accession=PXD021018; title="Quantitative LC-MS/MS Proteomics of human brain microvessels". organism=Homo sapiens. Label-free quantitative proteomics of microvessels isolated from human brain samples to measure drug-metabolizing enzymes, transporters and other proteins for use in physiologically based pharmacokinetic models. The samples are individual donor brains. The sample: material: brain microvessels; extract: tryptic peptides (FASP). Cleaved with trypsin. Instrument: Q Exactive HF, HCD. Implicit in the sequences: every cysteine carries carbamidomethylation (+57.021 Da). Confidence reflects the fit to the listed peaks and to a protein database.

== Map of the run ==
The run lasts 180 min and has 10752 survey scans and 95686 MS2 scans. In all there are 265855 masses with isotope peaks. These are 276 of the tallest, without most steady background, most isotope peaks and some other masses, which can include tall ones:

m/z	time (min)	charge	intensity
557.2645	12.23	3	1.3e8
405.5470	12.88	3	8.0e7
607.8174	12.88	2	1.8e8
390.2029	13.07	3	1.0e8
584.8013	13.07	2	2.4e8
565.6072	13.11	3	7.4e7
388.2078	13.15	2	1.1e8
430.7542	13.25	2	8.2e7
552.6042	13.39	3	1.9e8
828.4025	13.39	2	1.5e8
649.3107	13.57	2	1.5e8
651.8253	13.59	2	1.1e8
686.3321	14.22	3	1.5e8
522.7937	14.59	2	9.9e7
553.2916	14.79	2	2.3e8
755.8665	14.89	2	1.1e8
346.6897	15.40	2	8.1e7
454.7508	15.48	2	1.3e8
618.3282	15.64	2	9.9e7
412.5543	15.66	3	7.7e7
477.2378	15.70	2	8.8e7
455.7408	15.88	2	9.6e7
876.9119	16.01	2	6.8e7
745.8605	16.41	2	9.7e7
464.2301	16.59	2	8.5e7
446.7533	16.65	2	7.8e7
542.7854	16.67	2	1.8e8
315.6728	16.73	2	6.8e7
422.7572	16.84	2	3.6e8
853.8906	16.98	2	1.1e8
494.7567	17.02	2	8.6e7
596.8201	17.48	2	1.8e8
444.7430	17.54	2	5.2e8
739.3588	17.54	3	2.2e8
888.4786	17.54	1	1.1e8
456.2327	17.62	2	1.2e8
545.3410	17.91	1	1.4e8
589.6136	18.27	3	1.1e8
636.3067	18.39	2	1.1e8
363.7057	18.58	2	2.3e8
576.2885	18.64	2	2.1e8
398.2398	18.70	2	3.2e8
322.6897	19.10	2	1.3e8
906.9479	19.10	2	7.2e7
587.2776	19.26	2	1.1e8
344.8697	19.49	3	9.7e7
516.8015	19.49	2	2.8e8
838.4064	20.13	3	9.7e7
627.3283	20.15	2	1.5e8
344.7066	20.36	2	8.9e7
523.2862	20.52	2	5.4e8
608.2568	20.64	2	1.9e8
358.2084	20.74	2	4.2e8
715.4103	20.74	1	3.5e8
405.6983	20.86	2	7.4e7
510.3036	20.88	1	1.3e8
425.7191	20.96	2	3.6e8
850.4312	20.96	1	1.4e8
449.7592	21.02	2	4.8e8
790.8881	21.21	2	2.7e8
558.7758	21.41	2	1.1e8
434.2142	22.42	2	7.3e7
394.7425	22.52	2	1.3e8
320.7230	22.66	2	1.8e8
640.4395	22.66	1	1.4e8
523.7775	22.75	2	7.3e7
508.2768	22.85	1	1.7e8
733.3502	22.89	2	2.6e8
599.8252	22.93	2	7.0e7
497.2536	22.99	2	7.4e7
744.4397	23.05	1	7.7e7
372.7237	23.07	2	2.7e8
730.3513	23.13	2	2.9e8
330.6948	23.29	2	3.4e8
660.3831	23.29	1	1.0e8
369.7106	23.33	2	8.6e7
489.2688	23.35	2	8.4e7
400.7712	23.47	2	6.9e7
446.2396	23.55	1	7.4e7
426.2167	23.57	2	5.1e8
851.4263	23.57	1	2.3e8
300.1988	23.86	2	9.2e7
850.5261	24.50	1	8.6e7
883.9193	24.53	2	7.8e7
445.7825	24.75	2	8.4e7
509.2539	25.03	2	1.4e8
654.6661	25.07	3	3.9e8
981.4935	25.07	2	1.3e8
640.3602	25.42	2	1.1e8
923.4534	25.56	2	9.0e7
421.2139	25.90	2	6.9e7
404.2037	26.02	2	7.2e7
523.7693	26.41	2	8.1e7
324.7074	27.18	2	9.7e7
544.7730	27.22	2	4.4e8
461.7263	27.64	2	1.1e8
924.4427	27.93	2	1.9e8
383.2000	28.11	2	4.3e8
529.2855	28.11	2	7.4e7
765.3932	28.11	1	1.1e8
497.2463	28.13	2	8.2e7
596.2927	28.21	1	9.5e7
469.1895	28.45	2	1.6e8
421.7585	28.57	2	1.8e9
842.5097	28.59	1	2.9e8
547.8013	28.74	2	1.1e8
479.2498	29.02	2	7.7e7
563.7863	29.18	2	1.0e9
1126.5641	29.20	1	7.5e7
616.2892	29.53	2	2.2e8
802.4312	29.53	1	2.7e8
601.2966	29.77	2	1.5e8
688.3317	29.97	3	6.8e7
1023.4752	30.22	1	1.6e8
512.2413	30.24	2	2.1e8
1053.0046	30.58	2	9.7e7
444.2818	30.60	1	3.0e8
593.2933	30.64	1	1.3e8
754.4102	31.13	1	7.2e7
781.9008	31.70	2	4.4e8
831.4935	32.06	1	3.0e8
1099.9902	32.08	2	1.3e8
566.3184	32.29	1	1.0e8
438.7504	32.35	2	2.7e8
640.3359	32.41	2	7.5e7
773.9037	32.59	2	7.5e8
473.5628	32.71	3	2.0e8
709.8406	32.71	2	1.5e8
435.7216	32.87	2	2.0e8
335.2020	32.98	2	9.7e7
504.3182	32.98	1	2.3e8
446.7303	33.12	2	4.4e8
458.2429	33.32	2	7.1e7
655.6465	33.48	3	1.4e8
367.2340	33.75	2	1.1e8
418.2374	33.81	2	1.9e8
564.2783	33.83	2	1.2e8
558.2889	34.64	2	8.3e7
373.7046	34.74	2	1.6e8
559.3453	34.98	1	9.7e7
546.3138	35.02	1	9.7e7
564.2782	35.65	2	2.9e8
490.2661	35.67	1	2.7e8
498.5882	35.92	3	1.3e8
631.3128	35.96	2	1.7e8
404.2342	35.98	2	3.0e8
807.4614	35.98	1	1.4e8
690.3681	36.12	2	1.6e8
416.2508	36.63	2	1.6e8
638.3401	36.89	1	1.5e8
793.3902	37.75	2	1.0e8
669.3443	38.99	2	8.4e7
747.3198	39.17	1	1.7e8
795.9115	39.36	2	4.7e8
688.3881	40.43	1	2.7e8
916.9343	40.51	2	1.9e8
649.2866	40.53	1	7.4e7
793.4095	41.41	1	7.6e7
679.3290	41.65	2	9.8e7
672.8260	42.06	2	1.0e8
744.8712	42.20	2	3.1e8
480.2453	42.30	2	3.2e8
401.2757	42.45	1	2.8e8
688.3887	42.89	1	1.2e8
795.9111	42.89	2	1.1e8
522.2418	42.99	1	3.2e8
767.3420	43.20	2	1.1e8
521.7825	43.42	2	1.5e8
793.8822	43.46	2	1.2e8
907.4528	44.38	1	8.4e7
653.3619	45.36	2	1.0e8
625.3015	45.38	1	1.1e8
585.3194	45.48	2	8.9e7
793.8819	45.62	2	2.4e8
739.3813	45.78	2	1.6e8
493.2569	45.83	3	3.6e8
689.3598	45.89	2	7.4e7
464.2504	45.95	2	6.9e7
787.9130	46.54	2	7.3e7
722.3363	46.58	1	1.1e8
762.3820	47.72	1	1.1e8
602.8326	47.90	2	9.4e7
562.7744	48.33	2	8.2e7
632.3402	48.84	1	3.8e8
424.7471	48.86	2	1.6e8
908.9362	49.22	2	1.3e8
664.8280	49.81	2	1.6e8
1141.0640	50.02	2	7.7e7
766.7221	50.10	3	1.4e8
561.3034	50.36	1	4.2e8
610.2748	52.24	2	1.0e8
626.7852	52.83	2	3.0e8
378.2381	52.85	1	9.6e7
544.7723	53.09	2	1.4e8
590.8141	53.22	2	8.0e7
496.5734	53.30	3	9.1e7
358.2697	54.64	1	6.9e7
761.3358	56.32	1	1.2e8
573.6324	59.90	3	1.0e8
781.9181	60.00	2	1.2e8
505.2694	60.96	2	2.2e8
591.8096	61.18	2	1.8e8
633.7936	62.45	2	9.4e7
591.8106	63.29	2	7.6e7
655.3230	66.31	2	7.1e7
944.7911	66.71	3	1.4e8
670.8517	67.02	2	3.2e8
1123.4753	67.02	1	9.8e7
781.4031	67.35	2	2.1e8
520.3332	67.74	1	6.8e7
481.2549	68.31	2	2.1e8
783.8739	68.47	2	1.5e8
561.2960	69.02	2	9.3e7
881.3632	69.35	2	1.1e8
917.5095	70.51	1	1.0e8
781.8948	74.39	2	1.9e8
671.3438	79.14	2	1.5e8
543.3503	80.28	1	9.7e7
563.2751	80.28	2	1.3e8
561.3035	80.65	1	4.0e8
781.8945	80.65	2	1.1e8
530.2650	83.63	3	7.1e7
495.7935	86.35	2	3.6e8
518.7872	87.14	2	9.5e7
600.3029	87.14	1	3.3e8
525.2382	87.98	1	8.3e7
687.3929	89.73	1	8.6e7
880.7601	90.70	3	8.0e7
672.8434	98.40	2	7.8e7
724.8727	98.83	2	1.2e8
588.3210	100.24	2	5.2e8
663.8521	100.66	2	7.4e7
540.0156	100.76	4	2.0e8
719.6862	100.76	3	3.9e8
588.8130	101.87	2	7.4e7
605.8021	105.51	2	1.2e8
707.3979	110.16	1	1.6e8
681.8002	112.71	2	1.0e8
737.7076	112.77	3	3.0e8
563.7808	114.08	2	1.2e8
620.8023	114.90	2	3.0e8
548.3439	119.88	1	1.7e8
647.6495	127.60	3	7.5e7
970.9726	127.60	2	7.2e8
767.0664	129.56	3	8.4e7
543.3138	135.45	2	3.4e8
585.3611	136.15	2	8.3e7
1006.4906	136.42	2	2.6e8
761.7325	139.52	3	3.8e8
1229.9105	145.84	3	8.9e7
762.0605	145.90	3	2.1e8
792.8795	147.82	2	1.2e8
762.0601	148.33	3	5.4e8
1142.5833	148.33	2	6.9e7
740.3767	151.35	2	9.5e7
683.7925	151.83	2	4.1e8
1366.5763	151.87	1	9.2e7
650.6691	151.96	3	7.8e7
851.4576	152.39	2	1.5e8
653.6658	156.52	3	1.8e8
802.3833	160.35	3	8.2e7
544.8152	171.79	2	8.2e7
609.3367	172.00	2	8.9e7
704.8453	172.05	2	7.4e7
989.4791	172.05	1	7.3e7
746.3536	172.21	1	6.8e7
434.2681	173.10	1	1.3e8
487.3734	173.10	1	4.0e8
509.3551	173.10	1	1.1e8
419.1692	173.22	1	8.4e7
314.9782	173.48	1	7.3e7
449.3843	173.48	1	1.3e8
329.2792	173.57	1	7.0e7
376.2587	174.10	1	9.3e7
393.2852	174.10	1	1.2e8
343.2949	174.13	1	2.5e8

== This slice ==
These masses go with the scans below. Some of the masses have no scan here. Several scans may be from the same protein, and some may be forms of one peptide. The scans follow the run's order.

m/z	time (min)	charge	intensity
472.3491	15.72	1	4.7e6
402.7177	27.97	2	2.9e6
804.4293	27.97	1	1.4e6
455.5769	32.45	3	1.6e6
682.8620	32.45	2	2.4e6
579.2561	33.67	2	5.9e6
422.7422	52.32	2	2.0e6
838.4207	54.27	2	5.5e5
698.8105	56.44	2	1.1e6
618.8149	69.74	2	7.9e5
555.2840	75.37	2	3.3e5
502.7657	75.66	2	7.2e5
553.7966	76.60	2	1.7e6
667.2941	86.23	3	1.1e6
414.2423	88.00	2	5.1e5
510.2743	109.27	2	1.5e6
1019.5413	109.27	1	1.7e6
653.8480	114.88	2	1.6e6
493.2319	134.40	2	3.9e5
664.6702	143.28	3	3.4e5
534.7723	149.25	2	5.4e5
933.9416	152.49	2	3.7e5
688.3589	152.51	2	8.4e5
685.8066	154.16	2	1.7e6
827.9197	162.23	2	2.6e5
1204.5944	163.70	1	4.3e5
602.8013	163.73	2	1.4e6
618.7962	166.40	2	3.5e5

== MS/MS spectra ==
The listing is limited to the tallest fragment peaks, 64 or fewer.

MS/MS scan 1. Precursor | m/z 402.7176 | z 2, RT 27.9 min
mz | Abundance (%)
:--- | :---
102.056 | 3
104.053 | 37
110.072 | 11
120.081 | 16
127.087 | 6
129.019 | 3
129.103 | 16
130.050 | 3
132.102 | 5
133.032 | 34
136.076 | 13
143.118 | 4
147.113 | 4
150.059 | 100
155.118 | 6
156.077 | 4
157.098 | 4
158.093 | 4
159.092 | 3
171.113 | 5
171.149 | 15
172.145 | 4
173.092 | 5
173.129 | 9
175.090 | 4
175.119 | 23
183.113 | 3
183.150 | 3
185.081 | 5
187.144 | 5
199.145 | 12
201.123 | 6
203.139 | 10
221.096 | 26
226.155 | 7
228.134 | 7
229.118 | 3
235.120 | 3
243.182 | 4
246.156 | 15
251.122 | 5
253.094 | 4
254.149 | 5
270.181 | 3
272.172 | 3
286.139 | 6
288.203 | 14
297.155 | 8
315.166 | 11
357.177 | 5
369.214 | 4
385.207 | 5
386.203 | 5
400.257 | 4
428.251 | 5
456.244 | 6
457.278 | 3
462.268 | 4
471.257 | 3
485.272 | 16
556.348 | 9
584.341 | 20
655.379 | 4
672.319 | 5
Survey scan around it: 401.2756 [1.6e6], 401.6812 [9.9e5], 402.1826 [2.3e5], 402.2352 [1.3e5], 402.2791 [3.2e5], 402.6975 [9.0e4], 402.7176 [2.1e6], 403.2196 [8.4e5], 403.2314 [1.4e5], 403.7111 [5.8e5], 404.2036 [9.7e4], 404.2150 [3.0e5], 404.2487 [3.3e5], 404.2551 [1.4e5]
Putative peptide: KADIGVAM (prob. 0.98)
Fragment annotation: 150.059 = y1, 221.096 = y2, 315.166 = b3, 428.251 = b4, 485.272 = b5, 584.341 = b6, 655.379 = b7, 183.113 = b2-NH3, 297.155 = b3-H2O, 172.145 = a2, 400.257 = a4, 457.278 = a5, 556.348 = a6, 228.134 = internal GVA, 270.181 = internal IGV, 286.139 = internal DIG, 357.177 = internal ADIG, 385.207 = internal DIGV, 104.053 = immonium M

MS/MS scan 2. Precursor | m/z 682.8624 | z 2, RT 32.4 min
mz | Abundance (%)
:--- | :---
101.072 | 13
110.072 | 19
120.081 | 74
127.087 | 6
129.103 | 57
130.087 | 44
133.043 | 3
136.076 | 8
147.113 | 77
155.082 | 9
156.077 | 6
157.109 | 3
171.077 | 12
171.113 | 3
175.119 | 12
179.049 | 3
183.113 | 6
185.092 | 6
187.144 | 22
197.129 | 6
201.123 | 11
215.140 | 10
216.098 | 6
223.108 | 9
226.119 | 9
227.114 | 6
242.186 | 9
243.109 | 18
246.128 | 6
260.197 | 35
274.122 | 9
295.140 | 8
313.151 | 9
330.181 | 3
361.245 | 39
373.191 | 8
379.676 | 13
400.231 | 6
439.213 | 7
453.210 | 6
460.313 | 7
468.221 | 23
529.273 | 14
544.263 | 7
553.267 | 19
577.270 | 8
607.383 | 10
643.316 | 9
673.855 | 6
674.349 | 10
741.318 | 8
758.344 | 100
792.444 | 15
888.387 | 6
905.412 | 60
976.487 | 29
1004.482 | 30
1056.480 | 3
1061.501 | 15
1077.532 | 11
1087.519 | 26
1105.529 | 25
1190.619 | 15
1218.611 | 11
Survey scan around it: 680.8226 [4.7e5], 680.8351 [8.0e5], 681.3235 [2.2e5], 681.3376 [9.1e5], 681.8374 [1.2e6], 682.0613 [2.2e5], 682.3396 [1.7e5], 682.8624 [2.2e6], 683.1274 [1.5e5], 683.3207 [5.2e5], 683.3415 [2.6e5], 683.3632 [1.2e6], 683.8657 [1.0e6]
Putative peptide: RTAAENDFVTLK (prob. 0.99)
Fragment annotation: 147.113 = y1, 260.197 = y2, 361.245 = y3, 460.313 = y4, 607.383 = y5, 400.231 = b4, 529.273 = b5, 643.316 = b6, 758.344 = b7, 379.676 = b7 2+, 905.412 = b8, 453.210 = b8 2+, 1004.482 = b9, 1105.529 = b10, 553.267 = b10 2+, 1218.611 = b11, 129.103 = y1-H2O, 130.087 = y1-NH3, 242.186 = y2-H2O, 741.318 = b7-NH3, 888.387 = b8-NH3, 1087.519 = b10-H2O, 544.263 = b10-H2O 2+, 976.487 = a9, 1077.532 = a10, 1190.619 = a11, 673.855 = prec-H2O 2+, 674.349 = prec-NH3 2+, 183.113 = internal VT-H2O, 187.144 = internal TL-CO, 197.129 = internal TL-H2O, 201.123 = internal VT, 215.140 = internal TL, 120.081 = immonium F

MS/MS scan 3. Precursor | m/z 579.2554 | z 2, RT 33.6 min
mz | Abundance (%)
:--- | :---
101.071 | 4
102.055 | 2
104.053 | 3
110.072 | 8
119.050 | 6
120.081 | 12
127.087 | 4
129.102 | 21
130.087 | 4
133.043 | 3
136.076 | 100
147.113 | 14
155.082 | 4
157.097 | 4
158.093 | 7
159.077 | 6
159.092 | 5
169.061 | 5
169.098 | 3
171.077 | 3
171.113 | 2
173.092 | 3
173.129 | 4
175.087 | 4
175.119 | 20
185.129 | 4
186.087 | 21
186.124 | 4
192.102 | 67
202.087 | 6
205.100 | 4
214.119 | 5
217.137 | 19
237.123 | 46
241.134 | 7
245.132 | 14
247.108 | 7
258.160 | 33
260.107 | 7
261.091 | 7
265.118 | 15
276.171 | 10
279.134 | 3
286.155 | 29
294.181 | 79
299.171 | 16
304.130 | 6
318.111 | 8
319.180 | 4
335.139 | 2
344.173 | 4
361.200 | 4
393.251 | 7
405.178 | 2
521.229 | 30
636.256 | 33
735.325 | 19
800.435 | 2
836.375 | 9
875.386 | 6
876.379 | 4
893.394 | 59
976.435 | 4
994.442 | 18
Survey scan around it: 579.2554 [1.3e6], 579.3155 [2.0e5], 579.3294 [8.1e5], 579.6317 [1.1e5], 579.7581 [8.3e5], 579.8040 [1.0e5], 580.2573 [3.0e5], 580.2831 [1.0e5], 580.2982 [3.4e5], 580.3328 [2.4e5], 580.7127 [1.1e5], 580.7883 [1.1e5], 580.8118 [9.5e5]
Putative peptide: YTGTVDCWR (prob. 0.99)
Fragment annotation: 175.119 = y1, 361.200 = y2, 521.229 = y3, 636.256 = y4, 735.325 = y5, 836.375 = y6, 893.394 = y7, 994.442 = y8, 265.118 = b2, 158.093 = y1-NH3, 344.173 = y2-NH3, 875.386 = y7-H2O, 976.435 = y8-H2O, 247.108 = b2-H2O, 304.130 = b3-H2O, 405.178 = b4-H2O, 237.123 = a2, 159.077 = internal TG, 133.043 = immonium C(cam), 136.076 = immonium Y, 159.092 = immonium W

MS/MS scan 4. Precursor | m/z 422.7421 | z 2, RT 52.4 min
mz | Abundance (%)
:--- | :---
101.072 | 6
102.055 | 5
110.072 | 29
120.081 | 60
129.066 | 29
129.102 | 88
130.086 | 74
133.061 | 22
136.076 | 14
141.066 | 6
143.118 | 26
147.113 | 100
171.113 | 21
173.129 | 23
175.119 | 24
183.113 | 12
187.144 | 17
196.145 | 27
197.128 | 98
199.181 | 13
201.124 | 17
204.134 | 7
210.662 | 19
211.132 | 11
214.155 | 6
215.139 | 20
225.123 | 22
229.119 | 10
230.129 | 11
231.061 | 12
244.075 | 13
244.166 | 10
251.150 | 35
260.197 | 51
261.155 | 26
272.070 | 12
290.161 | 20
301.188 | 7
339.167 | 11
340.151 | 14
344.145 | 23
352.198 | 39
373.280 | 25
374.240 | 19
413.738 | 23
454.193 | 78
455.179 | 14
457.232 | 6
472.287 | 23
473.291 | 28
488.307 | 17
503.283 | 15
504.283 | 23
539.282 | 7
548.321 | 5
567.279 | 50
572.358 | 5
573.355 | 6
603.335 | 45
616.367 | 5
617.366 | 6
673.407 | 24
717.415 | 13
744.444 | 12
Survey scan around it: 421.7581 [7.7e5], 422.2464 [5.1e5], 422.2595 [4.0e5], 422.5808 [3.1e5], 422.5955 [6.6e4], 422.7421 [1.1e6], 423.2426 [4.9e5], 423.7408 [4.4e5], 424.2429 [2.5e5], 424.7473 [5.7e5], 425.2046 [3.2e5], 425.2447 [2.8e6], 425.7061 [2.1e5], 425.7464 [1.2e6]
Putative peptide: QLDDILK (prob. 0.99)
Fragment annotation: 147.113 = y1, 260.197 = y2, 373.280 = y3, 488.307 = y4, 603.335 = y5, 129.102 = y1-H2O, 130.086 = y1-NH3, 225.123 = b2-NH3, 339.167 = b3-H2O, 340.151 = b3-NH3, 454.193 = b4-H2O, 455.179 = b4-NH3, 567.279 = b5-H2O, 101.072 = a1, 214.155 = a2, 413.738 = prec-H2O 2+, 344.145 = internal LDD, 457.232 = internal LDDI

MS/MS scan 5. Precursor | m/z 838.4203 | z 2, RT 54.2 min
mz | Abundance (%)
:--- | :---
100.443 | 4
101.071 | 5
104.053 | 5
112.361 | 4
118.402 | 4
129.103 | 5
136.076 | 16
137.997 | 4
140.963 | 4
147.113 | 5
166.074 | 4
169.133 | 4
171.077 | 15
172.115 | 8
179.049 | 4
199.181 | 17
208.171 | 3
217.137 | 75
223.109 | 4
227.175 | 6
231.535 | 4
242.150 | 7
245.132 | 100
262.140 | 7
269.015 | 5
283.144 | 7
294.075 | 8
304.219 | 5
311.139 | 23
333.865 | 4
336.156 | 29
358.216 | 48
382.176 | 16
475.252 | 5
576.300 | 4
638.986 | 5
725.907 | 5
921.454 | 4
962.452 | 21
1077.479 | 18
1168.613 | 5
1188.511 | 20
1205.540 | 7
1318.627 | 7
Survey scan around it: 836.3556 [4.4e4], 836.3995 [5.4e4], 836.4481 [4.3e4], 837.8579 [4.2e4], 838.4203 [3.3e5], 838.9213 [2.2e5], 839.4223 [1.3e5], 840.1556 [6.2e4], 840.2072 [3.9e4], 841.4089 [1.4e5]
Putative peptide: MILIQDGSQNTNVDK (prob. 0.99)
Fragment annotation: 147.113 = y1, 262.140 = y2, 475.252 = y4, 576.300 = y5, 962.452 = y9, 1077.479 = y10, 1205.540 = y11, 1318.627 = y12, 245.132 = b2, 358.216 = b3, 129.103 = y1-H2O, 1188.511 = y11-NH3, 217.137 = a2, 199.181 = internal IL-CO, 227.175 = internal IL, 242.150 = internal IQ, 101.071 = immonium Q, 104.053 = immonium M

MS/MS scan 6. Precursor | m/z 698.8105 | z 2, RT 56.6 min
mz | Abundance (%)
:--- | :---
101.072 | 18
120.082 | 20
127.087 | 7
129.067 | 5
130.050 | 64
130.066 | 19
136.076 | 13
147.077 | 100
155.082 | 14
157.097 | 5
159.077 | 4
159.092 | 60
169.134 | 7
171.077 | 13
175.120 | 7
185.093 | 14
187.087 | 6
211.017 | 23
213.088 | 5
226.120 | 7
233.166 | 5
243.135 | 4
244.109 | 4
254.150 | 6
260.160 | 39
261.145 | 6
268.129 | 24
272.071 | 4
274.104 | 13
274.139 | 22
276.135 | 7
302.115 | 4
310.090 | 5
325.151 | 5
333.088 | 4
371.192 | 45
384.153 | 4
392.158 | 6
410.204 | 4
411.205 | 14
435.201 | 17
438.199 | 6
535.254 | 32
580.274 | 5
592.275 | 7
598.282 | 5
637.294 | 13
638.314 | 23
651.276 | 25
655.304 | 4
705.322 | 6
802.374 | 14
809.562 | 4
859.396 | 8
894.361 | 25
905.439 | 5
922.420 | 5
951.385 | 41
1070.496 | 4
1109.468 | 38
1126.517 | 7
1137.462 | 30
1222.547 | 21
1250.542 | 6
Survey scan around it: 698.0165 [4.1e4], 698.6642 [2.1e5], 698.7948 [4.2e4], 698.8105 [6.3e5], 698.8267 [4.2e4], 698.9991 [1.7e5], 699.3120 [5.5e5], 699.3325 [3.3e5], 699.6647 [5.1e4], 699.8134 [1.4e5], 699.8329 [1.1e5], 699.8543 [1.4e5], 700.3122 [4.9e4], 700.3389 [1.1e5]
Putative peptide: RYDTDQDGWIQ (prob. 0.99)
Fragment annotation: 147.077 = y1, 260.160 = y2, 435.201 = b3, 651.276 = b5, 894.361 = b7, 951.385 = b8, 1137.462 = b9, 1250.542 = b10, 129.067 = y1-H2O, 130.050 = y1-NH3, 243.135 = y2-NH3, 1109.468 = a9, 1222.547 = a10, 244.109 = internal GW, 101.072 = immonium Q, 136.076 = immonium Y, 159.092 = immonium W

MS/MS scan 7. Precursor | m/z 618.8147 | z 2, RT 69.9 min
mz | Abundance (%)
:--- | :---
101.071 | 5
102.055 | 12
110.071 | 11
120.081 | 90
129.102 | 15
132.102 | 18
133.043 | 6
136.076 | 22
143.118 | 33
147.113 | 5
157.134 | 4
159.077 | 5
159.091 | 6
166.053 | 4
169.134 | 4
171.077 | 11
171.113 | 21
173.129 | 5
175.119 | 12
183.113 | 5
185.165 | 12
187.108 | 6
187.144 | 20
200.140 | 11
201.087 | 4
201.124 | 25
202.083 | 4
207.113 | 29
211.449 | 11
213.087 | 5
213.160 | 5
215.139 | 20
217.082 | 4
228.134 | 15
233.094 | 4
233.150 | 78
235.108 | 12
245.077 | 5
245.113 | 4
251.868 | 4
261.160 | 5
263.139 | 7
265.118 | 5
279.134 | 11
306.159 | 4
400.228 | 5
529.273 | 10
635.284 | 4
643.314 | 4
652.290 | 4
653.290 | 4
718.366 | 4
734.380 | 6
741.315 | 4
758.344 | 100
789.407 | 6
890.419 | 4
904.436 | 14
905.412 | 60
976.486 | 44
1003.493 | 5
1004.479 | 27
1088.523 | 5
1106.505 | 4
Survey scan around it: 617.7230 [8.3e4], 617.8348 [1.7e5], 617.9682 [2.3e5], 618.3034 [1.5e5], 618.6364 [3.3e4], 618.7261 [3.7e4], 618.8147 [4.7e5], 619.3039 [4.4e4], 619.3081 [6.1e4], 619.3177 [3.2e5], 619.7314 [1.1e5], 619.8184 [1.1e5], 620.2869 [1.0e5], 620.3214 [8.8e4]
Relative to scan 2, this peptide measures about 128.10 Da lighter. Shared peaks include that scan's b4, b5, b6, b7, b8 and b9. Shifted by that mass: scan 2's y2 to 132.102 (y1 here), y3 to 233.150 (y2 here).
Putative peptide: RTAAENDFVTL (prob. 0.99)
Fragment annotation: 132.102 = y1, 233.150 = y2, 400.228 = b4, 529.273 = b5, 643.314 = b6, 758.344 = b7, 905.412 = b8, 1004.479 = b9, 215.139 = y2-H2O, 890.419 = y8-H2O, 741.315 = b7-NH3, 976.486 = a9, 173.129 = internal VT-CO, 183.113 = internal VT-H2O, 201.087 = internal AE, 201.124 = internal VT, 102.055 = immonium E, 120.081 = immonium F

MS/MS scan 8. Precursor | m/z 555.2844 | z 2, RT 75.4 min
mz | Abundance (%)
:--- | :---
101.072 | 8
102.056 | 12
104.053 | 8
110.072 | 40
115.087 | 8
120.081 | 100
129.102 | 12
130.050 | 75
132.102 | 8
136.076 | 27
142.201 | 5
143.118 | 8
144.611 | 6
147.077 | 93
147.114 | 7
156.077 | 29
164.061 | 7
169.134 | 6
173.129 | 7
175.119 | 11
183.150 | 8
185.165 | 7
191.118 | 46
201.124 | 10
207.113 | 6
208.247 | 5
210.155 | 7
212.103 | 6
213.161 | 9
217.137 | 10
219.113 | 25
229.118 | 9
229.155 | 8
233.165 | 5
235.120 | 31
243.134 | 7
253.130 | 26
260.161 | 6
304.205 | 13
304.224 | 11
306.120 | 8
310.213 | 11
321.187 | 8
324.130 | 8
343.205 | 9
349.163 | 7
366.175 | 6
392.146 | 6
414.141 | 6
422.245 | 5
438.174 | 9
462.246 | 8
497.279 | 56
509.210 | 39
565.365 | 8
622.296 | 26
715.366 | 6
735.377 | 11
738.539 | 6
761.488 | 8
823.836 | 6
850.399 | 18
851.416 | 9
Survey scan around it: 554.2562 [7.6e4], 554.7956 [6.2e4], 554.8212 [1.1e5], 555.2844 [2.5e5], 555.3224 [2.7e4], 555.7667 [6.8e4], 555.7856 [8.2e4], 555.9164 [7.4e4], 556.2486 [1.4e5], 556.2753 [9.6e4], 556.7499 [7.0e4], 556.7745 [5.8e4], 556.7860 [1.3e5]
Putative peptide: DAHNALLDIQ (prob. 0.99)
Fragment annotation: 147.077 = y1, 260.161 = y2, 324.130 = b3, 438.174 = b4, 509.210 = b5, 622.296 = b6, 735.377 = b7, 850.399 = b8, 130.050 = y1-NH3, 243.134 = y2-NH3, 306.120 = b3-H2O, 101.072 = immonium Q, 110.072 = immonium H

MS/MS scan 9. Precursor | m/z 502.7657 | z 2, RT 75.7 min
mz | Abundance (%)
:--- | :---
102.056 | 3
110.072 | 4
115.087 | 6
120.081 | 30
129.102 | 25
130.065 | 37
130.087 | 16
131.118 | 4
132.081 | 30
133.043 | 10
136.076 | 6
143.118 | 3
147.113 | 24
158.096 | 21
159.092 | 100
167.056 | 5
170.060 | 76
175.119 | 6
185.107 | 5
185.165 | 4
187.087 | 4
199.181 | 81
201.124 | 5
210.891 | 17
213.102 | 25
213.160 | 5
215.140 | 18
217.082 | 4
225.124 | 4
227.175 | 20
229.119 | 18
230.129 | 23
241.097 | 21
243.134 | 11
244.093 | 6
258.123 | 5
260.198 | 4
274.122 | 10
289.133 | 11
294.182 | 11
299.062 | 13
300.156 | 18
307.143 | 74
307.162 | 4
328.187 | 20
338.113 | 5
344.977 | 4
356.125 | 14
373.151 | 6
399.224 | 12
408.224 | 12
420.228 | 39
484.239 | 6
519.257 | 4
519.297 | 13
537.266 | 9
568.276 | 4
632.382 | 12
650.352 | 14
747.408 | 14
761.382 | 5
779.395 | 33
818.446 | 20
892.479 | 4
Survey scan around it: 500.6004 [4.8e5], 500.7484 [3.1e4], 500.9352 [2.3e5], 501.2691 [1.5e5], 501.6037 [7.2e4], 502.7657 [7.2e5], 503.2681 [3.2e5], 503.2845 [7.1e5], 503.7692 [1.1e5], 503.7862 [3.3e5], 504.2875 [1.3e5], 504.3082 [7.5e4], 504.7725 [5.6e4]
Putative peptide: WADLVICK (prob. 0.99)
Fragment annotation: 147.113 = y1, 307.143 = y2, 420.228 = y3, 519.297 = y4, 632.382 = y5, 747.408 = y6, 818.446 = y7, 258.123 = b2, 373.151 = b3, 129.102 = y1-H2O, 130.087 = y1-NH3, 289.133 = y2-H2O, 230.129 = a2, 300.156 = internal ADL, 328.187 = internal DLV, 399.224 = internal ADLV, 133.043 = immonium C(cam), 159.092 = immonium W

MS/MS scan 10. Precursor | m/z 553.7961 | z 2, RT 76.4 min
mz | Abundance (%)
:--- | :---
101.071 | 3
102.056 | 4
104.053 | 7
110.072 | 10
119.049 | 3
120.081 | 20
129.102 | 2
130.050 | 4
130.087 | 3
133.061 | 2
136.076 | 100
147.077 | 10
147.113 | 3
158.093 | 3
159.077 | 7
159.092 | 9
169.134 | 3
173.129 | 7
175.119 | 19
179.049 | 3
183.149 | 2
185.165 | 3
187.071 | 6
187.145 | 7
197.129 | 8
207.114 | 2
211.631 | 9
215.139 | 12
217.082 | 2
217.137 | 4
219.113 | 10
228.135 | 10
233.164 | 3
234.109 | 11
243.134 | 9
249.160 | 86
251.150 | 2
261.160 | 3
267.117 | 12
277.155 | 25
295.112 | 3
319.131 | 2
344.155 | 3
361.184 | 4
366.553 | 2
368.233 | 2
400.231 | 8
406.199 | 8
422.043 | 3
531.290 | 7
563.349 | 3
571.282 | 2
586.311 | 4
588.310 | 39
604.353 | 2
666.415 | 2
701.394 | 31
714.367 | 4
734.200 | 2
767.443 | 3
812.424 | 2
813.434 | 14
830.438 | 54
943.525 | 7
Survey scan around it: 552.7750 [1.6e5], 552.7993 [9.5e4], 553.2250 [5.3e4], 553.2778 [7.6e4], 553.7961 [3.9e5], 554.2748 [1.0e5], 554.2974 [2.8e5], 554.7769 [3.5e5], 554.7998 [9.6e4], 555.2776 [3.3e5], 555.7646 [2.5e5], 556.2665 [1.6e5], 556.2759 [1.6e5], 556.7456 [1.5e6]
Putative peptide: YLELGGLGER (prob. 0.99)
Fragment annotation: 175.119 = y1, 361.184 = y3, 531.290 = y5, 588.310 = y6, 701.394 = y7, 830.438 = y8, 943.525 = y9, 277.155 = b2, 406.199 = b3, 158.093 = y1-NH3, 344.155 = y3-NH3, 571.282 = y6-NH3, 812.424 = y8-H2O, 249.160 = a2, 159.077 = internal GE-CO, 187.071 = internal GE, 215.139 = internal LE-CO, 228.135 = internal LGG, 243.134 = internal LE, 102.056 = immonium E, 136.076 = immonium Y

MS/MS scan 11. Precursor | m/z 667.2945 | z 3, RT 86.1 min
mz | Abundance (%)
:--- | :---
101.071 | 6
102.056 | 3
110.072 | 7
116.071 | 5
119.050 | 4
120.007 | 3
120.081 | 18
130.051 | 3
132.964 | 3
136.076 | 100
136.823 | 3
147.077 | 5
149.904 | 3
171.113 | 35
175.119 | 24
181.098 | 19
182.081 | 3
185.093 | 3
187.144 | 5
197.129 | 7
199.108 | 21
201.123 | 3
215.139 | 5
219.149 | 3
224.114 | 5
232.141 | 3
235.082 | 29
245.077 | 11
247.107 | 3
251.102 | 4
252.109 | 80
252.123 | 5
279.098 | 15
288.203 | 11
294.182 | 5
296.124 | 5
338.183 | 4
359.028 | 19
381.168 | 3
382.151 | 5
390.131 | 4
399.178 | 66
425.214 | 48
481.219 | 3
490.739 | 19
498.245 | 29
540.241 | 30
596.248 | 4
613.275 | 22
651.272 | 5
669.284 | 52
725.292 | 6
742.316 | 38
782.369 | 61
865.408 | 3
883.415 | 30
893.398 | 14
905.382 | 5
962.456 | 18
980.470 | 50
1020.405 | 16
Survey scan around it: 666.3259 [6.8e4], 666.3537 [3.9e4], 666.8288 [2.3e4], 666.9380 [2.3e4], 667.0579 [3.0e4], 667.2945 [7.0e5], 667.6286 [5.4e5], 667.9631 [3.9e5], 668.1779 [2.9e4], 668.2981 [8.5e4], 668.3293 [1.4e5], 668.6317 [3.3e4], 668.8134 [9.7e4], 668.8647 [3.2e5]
Putative peptide: NHFVDEYDPTIEDSYR (prob. 0.99)
Fragment annotation: 175.119 = y1, 338.183 = y2, 425.214 = y3, 540.241 = y4, 669.284 = y5, 782.369 = y6, 883.415 = y7, 980.470 = y8, 490.739 = y8 2+, 252.109 = b2, 399.178 = b3, 498.245 = b4, 613.275 = b5, 742.316 = b6, 905.382 = b7, 1020.405 = b8, 651.272 = y5-H2O, 865.408 = y7-H2O, 962.456 = y8-H2O, 235.082 = b2-NH3, 381.168 = b3-H2O, 382.151 = b3-NH3, 481.219 = b4-NH3, 596.248 = b5-NH3, 725.292 = b6-NH3, 224.114 = a2, 171.113 = internal PT-CO, 181.098 = internal PT-H2O, 187.144 = internal TI-CO, 197.129 = internal TI-H2O, 199.108 = internal PT, 215.139 = internal TI, 245.077 = internal DE, 251.102 = internal SY, 279.098 = internal YD, 102.056 = immonium E, 110.072 = immonium H, 120.081 = immonium F, 136.076 = immonium Y

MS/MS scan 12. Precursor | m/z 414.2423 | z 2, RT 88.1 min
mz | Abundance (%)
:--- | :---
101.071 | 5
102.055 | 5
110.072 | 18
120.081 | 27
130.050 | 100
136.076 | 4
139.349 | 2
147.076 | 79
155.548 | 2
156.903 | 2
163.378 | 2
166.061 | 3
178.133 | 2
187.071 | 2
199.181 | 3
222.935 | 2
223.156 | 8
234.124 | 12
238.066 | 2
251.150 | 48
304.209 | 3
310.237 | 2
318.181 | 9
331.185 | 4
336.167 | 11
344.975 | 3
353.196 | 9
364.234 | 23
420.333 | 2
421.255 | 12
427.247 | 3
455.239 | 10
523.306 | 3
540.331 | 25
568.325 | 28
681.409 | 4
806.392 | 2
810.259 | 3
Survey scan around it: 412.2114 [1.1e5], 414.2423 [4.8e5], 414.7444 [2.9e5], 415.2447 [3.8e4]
Putative peptide: LHLGFIQ (prob. 0.95)
Fragment annotation: 147.076 = y1, 251.150 = b2, 364.234 = b3, 421.255 = b4, 568.325 = b5, 681.409 = b6, 130.050 = y1-NH3, 223.156 = a2, 540.331 = a5, 318.181 = internal LGF, 455.239 = internal HLGF, 101.071 = immonium Q, 110.072 = immonium H, 120.081 = immonium F

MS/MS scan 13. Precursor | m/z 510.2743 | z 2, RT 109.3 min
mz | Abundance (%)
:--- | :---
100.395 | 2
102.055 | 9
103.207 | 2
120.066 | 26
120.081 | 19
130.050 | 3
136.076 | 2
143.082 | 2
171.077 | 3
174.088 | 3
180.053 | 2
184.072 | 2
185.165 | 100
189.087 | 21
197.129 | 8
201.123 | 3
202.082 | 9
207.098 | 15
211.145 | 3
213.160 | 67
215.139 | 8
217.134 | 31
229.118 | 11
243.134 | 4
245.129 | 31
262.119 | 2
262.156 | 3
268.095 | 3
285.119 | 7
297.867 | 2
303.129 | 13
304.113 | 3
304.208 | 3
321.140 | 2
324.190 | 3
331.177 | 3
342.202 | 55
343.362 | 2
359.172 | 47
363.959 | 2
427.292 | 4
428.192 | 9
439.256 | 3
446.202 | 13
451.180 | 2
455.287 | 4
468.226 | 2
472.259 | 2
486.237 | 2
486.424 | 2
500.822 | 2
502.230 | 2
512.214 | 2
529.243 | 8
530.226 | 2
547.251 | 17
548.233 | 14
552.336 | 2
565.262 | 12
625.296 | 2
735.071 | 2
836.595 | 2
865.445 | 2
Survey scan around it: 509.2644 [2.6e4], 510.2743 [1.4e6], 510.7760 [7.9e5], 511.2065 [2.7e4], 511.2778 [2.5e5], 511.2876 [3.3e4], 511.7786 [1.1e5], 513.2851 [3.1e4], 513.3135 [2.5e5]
Putative peptide: IVEIPFNST (prob. 0.99)
Fragment annotation: 120.066 = y1, 207.098 = y2, 321.140 = y3, 565.262 = y5, 213.160 = b2, 342.202 = b3, 455.287 = b4, 552.336 = b5, 102.055 = y1-H2O, 189.087 = y2-H2O, 303.129 = y3-H2O, 304.113 = y3-NH3, 451.180 = y4-NH3, 547.251 = y5-H2O, 548.233 = y5-NH3, 324.190 = b3-H2O, 185.165 = a2, 427.292 = a4, 174.088 = internal NS-CO, 184.072 = internal NS-H2O, 201.123 = internal VE-CO, 202.082 = internal NS, 211.145 = internal IP, 215.139 = internal EI-CO, 217.134 = internal PF-CO, 229.118 = internal VE, 243.134 = internal EI, 245.129 = internal PF, 262.119 = internal FN, 359.172 = internal PFN, 439.256 = internal VEIP, 446.202 = internal PFNS, 472.259 = internal IPFN, 120.081 = immonium F

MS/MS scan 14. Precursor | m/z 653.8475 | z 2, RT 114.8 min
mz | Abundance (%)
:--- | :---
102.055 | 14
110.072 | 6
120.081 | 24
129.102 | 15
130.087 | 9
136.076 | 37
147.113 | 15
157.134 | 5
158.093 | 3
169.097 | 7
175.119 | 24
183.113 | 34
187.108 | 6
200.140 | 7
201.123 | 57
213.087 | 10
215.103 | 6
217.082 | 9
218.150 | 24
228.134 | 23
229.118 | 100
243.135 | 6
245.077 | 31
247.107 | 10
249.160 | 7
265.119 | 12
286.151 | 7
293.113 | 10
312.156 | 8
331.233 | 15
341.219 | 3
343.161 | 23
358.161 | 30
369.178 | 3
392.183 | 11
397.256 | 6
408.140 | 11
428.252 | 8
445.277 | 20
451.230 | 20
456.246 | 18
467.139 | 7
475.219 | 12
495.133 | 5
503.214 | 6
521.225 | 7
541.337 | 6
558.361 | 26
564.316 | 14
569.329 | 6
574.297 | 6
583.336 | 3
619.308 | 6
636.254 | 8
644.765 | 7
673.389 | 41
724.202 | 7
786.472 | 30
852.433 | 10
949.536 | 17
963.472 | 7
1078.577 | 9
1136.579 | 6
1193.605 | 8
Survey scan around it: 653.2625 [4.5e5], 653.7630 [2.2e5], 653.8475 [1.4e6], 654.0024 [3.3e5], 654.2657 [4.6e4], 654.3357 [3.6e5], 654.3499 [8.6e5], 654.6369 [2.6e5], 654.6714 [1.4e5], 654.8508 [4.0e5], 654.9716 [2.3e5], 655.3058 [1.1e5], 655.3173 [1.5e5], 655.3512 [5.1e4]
Putative peptide: LDEYLDLNIAK (prob. 0.99)
Fragment annotation: 147.113 = y1, 218.150 = y2, 331.233 = y3, 445.277 = y4, 558.361 = y5, 673.389 = y6, 786.472 = y7, 949.536 = y8, 1078.577 = y9, 1193.605 = y10, 229.118 = b2, 358.161 = b3, 521.225 = b4, 129.102 = y1-H2O, 130.087 = y1-NH3, 200.140 = y2-H2O, 428.252 = y4-NH3, 541.337 = y5-NH3, 503.214 = b4-H2O, 201.123 = a2, 217.082 = internal DE-CO, 228.134 = internal LN, 245.077 = internal DE, 265.119 = internal EY-CO, 293.113 = internal EY, 341.219 = internal LNI, 343.161 = internal DLN, 392.183 = internal YLD, 408.140 = internal DEY, 456.246 = internal LDLN, 102.055 = immonium E, 136.076 = immonium Y

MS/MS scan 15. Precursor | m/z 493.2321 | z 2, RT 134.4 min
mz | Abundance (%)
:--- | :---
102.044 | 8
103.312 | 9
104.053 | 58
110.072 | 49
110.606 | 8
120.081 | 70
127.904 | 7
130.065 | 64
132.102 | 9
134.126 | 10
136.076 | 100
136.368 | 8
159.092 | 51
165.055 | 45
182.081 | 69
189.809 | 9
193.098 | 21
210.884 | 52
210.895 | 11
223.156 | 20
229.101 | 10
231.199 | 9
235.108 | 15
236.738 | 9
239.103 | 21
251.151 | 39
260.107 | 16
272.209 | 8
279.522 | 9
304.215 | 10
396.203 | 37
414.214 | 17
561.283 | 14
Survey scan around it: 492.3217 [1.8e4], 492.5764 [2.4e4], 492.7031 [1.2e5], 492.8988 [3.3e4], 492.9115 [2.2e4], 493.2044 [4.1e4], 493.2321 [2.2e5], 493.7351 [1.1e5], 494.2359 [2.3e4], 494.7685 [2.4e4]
Putative peptide: HLYFWGY (prob. 0.98)
Fragment annotation: 182.081 = y1, 239.103 = y2, 251.151 = b2, 414.214 = b3, 561.283 = b4, 396.203 = b3-H2O, 223.156 = a2, 110.072 = immonium H, 120.081 = immonium F, 136.076 = immonium Y, 159.092 = immonium W

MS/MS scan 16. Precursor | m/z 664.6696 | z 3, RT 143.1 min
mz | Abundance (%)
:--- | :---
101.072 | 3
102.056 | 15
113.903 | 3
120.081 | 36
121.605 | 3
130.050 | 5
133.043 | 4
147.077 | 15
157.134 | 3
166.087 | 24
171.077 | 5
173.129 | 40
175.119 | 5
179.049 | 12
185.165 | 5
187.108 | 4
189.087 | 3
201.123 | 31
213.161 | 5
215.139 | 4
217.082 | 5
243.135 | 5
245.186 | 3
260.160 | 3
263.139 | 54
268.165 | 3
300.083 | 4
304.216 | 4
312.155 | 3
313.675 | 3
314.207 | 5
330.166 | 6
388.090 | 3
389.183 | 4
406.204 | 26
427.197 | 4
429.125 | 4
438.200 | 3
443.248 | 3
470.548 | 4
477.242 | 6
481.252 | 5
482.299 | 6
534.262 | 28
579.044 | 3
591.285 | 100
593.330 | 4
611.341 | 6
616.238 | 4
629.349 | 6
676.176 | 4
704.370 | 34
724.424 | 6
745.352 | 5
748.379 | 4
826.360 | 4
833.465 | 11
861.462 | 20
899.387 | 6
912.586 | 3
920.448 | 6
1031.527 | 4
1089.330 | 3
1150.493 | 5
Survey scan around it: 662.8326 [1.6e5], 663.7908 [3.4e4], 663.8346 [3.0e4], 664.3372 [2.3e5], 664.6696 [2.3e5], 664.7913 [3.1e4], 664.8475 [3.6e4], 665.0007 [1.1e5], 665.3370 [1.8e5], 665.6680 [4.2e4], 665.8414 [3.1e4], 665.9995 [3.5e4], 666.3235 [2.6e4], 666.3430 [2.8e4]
Putative peptide: TVLESVLVDDSELGGAGSSR picked at isotope +1 (prob. 0.99)
Fragment annotation: 175.119 = y1, 406.204 = y4, 477.242 = y5, 534.262 = y6, 591.285 = y7, 704.370 = y8, 920.448 = y10, 1150.493 = y12, 201.123 = b2, 314.207 = b3, 443.248 = b4, 629.349 = b6, 389.183 = y4-NH3, 611.341 = b6-H2O, 724.424 = b7-H2O, 173.129 = a2, 185.165 = internal VL-CO, 187.108 = internal SV, 189.087 = internal ES-CO, 213.161 = internal VL, 215.139 = internal LE-CO, 217.082 = internal ES, 243.135 = internal LE, 312.155 = internal LES-H2O, 330.166 = internal LES, 102.056 = immonium E

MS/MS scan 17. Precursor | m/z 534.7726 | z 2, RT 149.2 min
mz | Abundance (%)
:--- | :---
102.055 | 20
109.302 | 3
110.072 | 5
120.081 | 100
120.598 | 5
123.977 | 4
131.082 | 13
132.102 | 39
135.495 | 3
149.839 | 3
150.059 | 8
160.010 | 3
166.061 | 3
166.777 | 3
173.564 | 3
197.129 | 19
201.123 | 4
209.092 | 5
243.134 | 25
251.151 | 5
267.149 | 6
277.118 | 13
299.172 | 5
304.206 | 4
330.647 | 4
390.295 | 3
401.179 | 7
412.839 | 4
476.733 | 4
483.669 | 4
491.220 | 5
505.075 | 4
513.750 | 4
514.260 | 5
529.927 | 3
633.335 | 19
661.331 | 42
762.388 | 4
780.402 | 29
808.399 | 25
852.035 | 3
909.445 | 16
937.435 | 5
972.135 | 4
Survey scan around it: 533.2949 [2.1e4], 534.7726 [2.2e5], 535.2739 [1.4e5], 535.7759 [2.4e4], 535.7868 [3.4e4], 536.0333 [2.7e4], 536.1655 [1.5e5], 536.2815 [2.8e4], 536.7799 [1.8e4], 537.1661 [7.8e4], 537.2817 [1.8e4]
Putative peptide: ERDLFFEL (prob. 0.95)
Fragment annotation: 132.102 = y1, 401.179 = b3, 514.260 = b4, 661.331 = b5, 808.399 = b6, 937.435 = b7, 243.134 = y2-H2O, 102.055 = a1, 633.335 = a5, 780.402 = a6, 909.445 = a7, 277.118 = internal FE, 120.081 = immonium F

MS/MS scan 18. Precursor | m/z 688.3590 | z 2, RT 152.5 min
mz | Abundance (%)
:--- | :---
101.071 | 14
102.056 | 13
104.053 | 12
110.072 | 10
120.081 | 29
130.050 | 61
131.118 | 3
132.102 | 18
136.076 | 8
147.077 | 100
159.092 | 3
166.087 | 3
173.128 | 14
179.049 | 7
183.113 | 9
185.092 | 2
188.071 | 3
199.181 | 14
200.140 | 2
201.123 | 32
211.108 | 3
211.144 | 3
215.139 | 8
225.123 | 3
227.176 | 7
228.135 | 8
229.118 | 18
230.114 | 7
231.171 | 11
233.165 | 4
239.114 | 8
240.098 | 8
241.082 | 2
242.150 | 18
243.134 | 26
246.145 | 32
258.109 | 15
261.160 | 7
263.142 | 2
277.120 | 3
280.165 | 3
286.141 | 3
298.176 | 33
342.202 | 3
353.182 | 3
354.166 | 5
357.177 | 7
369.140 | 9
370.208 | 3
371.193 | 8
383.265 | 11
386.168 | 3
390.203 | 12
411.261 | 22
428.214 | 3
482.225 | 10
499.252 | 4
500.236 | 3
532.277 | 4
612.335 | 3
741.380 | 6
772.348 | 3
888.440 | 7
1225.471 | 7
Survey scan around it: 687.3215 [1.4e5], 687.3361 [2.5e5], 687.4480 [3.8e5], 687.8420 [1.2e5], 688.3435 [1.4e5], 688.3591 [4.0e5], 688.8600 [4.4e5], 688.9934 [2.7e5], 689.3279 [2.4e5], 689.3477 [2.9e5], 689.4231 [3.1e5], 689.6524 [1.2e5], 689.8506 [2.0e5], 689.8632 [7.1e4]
Putative peptide: LQQELEFLEVQ (prob. 0.99)
Fragment annotation: 147.077 = y1, 246.145 = y2, 242.150 = b2, 370.208 = b3, 499.252 = b4, 612.335 = b5, 741.380 = b6, 888.440 = b7, 130.050 = y1-NH3, 228.135 = y2-H2O, 229.118 = y2-NH3, 357.177 = y3-H2O, 225.123 = b2-NH3, 353.182 = b3-NH3, 482.225 = b4-NH3, 215.139 = internal EL-CO, 230.114 = internal QE-CO, 233.165 = internal FL-CO, 240.098 = internal QE-H2O, 243.134 = internal EL, 258.109 = internal QE, 261.160 = internal FL, 277.120 = internal EF, 342.202 = internal LEV, 371.193 = internal QEL, 386.168 = internal QQE, 390.203 = internal LEF, 500.236 = internal QELE, 101.071 = immonium Q, 102.056 = immonium E, 120.081 = immonium F

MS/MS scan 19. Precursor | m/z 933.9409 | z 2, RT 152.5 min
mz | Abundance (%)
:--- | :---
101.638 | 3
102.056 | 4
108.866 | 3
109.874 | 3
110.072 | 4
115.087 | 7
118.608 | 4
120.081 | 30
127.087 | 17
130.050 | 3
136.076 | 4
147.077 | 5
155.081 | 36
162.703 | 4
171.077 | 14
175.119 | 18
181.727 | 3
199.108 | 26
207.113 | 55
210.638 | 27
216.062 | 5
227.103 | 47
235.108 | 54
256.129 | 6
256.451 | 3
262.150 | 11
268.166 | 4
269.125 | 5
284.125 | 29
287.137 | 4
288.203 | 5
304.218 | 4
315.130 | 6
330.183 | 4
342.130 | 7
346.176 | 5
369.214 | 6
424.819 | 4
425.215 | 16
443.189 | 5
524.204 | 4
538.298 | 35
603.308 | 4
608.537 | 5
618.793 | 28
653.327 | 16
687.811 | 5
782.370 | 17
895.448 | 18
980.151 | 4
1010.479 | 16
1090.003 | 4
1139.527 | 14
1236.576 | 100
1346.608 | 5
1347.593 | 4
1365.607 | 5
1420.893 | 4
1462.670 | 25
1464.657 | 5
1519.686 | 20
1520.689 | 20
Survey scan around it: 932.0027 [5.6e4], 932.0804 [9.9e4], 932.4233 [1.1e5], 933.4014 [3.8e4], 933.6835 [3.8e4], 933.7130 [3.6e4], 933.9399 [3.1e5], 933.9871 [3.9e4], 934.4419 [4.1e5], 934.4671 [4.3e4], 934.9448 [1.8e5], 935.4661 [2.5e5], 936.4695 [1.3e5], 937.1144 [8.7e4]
Putative peptide: SFLGPEPEDLEDLYSR (prob. 0.99)
Fragment annotation: 175.119 = y1, 262.150 = y2, 425.215 = y3, 538.298 = y4, 653.327 = y5, 782.370 = y6, 895.448 = y7, 1010.479 = y8, 1139.527 = y9, 1236.576 = y10, 618.793 = y10 2+, 1365.607 = y11, 1462.670 = y12, 1519.686 = y13, 235.108 = b2, 1347.593 = y11-H2O, 330.183 = b3-H2O, 207.113 = a2, 127.087 = internal GP-CO, 155.081 = internal GP, 199.108 = internal PE-CO, 227.103 = internal PE, 268.166 = internal LGP, 284.125 = internal GPE, 342.130 = internal PED, 102.056 = immonium E, 120.081 = immonium F, 136.076 = immonium Y, 1520.689 = y13 isotope

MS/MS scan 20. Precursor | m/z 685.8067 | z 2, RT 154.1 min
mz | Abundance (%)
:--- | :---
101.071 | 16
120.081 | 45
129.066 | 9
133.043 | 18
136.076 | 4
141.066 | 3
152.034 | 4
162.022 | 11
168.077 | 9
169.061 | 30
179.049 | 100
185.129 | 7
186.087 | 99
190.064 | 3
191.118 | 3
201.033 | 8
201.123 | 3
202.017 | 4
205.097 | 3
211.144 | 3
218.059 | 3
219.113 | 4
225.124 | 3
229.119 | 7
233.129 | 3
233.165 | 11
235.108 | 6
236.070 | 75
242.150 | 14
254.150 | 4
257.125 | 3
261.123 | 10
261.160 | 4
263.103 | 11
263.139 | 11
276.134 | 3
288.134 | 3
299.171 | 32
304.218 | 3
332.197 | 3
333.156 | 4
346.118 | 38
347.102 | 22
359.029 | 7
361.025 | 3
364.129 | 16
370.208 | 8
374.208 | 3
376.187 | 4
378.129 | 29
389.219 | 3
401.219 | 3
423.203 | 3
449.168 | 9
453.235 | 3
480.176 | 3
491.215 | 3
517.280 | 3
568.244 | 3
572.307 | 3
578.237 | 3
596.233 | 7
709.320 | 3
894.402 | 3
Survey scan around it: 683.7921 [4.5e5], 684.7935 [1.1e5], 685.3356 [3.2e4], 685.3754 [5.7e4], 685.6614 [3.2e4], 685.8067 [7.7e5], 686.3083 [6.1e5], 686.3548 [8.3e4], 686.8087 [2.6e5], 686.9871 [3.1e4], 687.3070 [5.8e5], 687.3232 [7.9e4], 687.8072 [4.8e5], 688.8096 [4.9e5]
Putative peptide: GQIAFDDFIQGC (prob. 0.99)
Fragment annotation: 179.049 = y1, 236.070 = y2, 364.129 = y3, 186.087 = b2, 299.171 = b3, 370.208 = b4, 517.280 = b5, 894.402 = b8, 218.059 = y2-H2O, 346.118 = y3-H2O, 347.102 = y3-NH3, 168.077 = b2-H2O, 169.061 = b2-NH3, 185.129 = internal IA, 191.118 = internal AF-CO, 219.113 = internal AF, 233.165 = internal FI-CO, 235.108 = internal FD-CO, 242.150 = internal QI, 261.160 = internal FI, 263.103 = internal FD, 332.197 = internal IAF, 376.187 = internal DFI, 378.129 = internal FDD, 389.219 = internal FIQ, 449.168 = internal AFDD, 491.215 = internal DDFI, 101.071 = immonium Q, 120.081 = immonium F, 133.043 = immonium C(cam)

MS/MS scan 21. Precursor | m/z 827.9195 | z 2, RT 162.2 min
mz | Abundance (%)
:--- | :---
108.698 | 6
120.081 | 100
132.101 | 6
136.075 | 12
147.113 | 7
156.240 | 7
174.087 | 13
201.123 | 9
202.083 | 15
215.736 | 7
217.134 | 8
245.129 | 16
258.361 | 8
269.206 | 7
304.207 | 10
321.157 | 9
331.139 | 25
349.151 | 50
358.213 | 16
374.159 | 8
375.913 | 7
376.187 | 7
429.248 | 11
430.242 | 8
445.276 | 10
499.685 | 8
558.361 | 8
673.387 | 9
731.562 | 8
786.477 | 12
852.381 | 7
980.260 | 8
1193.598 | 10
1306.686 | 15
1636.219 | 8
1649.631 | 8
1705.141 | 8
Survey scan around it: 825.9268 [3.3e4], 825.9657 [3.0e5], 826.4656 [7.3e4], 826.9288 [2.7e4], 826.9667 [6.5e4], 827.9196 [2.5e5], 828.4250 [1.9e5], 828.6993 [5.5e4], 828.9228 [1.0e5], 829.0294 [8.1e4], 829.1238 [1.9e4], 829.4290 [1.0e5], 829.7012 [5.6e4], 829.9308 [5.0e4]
Against scan 14, this peptide measures about 348.14 Da heavier. The peaks in common include that scan's y1, y4, y5, y6, y7 and y10.
Putative peptide: NSFLDEYLDLNIAK (prob. 0.99)
Fragment annotation: 147.113 = y1, 445.276 = y4, 558.361 = y5, 673.387 = y6, 786.477 = y7, 1193.598 = y10, 1306.686 = y11, 202.083 = b2, 349.151 = b3, 201.123 = y2-NH3, 331.139 = b3-H2O, 174.087 = a2, 321.157 = a3, 376.187 = internal FLD, 120.081 = immonium F, 136.075 = immonium Y

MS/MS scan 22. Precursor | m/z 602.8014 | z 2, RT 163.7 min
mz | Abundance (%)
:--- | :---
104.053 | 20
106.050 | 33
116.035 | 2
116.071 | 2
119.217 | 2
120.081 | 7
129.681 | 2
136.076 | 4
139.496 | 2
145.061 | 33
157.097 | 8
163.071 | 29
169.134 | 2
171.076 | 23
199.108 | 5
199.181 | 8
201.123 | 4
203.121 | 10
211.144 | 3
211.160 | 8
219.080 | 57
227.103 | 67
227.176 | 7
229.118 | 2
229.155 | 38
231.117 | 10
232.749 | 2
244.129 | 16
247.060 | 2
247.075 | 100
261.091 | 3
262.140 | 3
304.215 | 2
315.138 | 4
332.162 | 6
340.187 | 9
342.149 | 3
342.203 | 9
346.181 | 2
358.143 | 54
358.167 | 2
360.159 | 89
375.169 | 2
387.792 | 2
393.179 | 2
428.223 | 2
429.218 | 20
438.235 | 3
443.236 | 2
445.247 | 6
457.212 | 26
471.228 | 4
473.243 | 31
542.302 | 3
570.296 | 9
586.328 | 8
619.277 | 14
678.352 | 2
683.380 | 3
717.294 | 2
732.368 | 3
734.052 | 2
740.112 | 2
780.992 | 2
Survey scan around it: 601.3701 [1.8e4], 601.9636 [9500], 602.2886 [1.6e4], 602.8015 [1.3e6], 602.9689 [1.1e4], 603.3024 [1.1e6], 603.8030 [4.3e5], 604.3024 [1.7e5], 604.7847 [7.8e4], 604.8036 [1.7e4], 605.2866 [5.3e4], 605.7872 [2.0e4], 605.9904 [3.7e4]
Putative peptide: DMIILPEMVGS (prob. 0.99)
Fragment annotation: 106.050 = y1, 163.071 = y2, 262.140 = y3, 393.179 = y4, 619.277 = y6, 247.075 = b2, 360.159 = b3, 473.243 = b4, 586.328 = b5, 683.380 = b6, 145.061 = y2-H2O, 244.129 = y3-H2O, 375.169 = y4-H2O, 342.149 = b3-H2O, 219.080 = a2, 332.162 = a3, 445.247 = a4, 157.097 = internal VG, 199.108 = internal PE-CO, 199.181 = internal II-CO, 203.121 = internal MV-CO, 211.144 = internal LP, 227.103 = internal PE, 227.176 = internal II, 231.117 = internal MV, 261.091 = internal EM, 340.187 = internal LPE, 358.143 = internal PEM, 457.212 = internal PEMV, 471.228 = internal LPEM, 104.053 = immonium M

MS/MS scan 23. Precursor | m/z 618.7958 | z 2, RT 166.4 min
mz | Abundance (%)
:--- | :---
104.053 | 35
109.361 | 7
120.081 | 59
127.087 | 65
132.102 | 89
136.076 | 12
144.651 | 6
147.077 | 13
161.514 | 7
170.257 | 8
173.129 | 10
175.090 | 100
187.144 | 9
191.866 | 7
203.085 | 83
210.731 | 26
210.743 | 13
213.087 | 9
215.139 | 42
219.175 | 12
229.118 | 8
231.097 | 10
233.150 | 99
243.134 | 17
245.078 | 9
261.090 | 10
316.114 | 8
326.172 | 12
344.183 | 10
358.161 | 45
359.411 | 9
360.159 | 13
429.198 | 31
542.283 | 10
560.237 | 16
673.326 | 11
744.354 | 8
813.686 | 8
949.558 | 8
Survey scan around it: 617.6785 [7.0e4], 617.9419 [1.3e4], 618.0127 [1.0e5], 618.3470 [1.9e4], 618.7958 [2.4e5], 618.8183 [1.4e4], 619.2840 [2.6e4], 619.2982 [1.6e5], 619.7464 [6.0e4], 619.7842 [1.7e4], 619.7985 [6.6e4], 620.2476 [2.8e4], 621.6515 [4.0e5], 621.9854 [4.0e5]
Putative peptide: AMLDELAMETL (prob. 0.99)
Fragment annotation: 132.102 = y1, 233.150 = y2, 203.085 = b2, 560.237 = b5, 673.326 = b6, 744.354 = b7, 215.139 = y2-H2O, 344.183 = y3-H2O, 175.090 = a2, 213.087 = internal ET-H2O, 229.118 = internal LD, 231.097 = internal ET, 243.134 = internal EL, 245.078 = internal DE, 261.090 = internal ME, 358.161 = internal LDE, 360.159 = internal MLD, 429.198 = internal DELA, 104.053 = immonium M

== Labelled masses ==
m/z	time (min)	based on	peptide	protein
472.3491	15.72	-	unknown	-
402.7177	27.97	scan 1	KADIGVAM	ATP1A1 (or a close relative)
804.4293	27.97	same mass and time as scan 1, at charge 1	KADIGVAM	ATP1A1 (or a close relative)
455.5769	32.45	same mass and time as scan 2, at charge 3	RTAAENDFVTLK	KRT2 (or a close relative), a contaminant
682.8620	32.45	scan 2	RTAAENDFVTLK	KRT2 (or a close relative), a contaminant
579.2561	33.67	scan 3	YTGTVDCWR	SLC25A4 (or a close relative)
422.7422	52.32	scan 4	QLDDILK	ATP1A1
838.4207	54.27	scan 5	MILIQDGSQNTNVDK	KHSRP
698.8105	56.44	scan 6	RYDTDQDGWIQ	PDCD6
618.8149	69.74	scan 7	RTAAENDFVTL	KRT2 (or a close relative), a contaminant
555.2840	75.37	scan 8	DAHNALLDIQ	EIF3CL (or a close relative)
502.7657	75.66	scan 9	WADLVICK	ATP1A1
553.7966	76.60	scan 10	YLELGGLGER	ATP1A1 (or a close relative)
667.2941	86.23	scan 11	NHFVDEYDPTIEDSYR	HRAS (or a close relative)
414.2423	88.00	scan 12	LHLGFIQ	LUC7L
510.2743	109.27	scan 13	IVEIPFNST	ATP1A1
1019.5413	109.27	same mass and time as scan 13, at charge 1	IVEIPFNST	ATP1A1
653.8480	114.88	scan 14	LDEYLDLNIAK	MGST2
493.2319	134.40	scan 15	HLYFWGY	MGST2
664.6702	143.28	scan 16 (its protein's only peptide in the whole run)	TVLESVLVDDSELGGAGSSR picked at isotope +1	PTGDR2 (rests on one peptide)
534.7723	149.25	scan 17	ERDLFFEL	LUC7L
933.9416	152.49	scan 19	SFLGPEPEDLEDLYSR	PSMC4
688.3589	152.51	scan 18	LQQELEFLEVQ	PSMC4
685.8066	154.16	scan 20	GQIAFDDFIQGC	PDCD6
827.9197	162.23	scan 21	NSFLDEYLDLNIAK	MGST2
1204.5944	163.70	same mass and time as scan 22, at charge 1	DMIILPEMVGS	RPS15
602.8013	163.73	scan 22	DMIILPEMVGS	RPS15
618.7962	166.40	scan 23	AMLDELAMETL	GRIPAP1

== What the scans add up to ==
- Scans 1, 4, 9, 10 and 13: 5 peptides of Sodium/potassium-transporting ATPase subunit alpha-1 (ATP1A1, P05023). These scans cover residues 477-485, 542-551, 677-683, 727-734 and 931-938 of its 1023 residues. 2 of the peptides could also come from a close relative.
- Scans 2 and 7: 2 peptides of Keratin, type II cytoskeletal 2 epidermal (KRT2, P35908), a common contaminant. These scans cover residues 275-286 of its 639 residues.
- Scans 6 and 20: 2 peptides of Programmed cell death protein 6 (PDCD6, O75340). These scans cover residues 144-155 and 167-177 of its 191 residues.
- Scans 12 and 17: 2 peptides of Putative RNA-binding protein Luc7-like 1 (LUC7L, Q9NQ29). These scans cover residues 77-84 and 214-220 of its 371 residues.
- Scans 14, 15 and 21: 3 peptides of Microsomal glutathione S-transferase 2 (MGST2, Q99735). These scans cover residues 91-97 and 128-141 of its 147 residues.
- Scans 18 and 19: 2 peptides of 26S proteasome regulatory subunit 6B (PSMC4, P43686). These scans cover residues 28-43 and 47-57 of its 418 residues.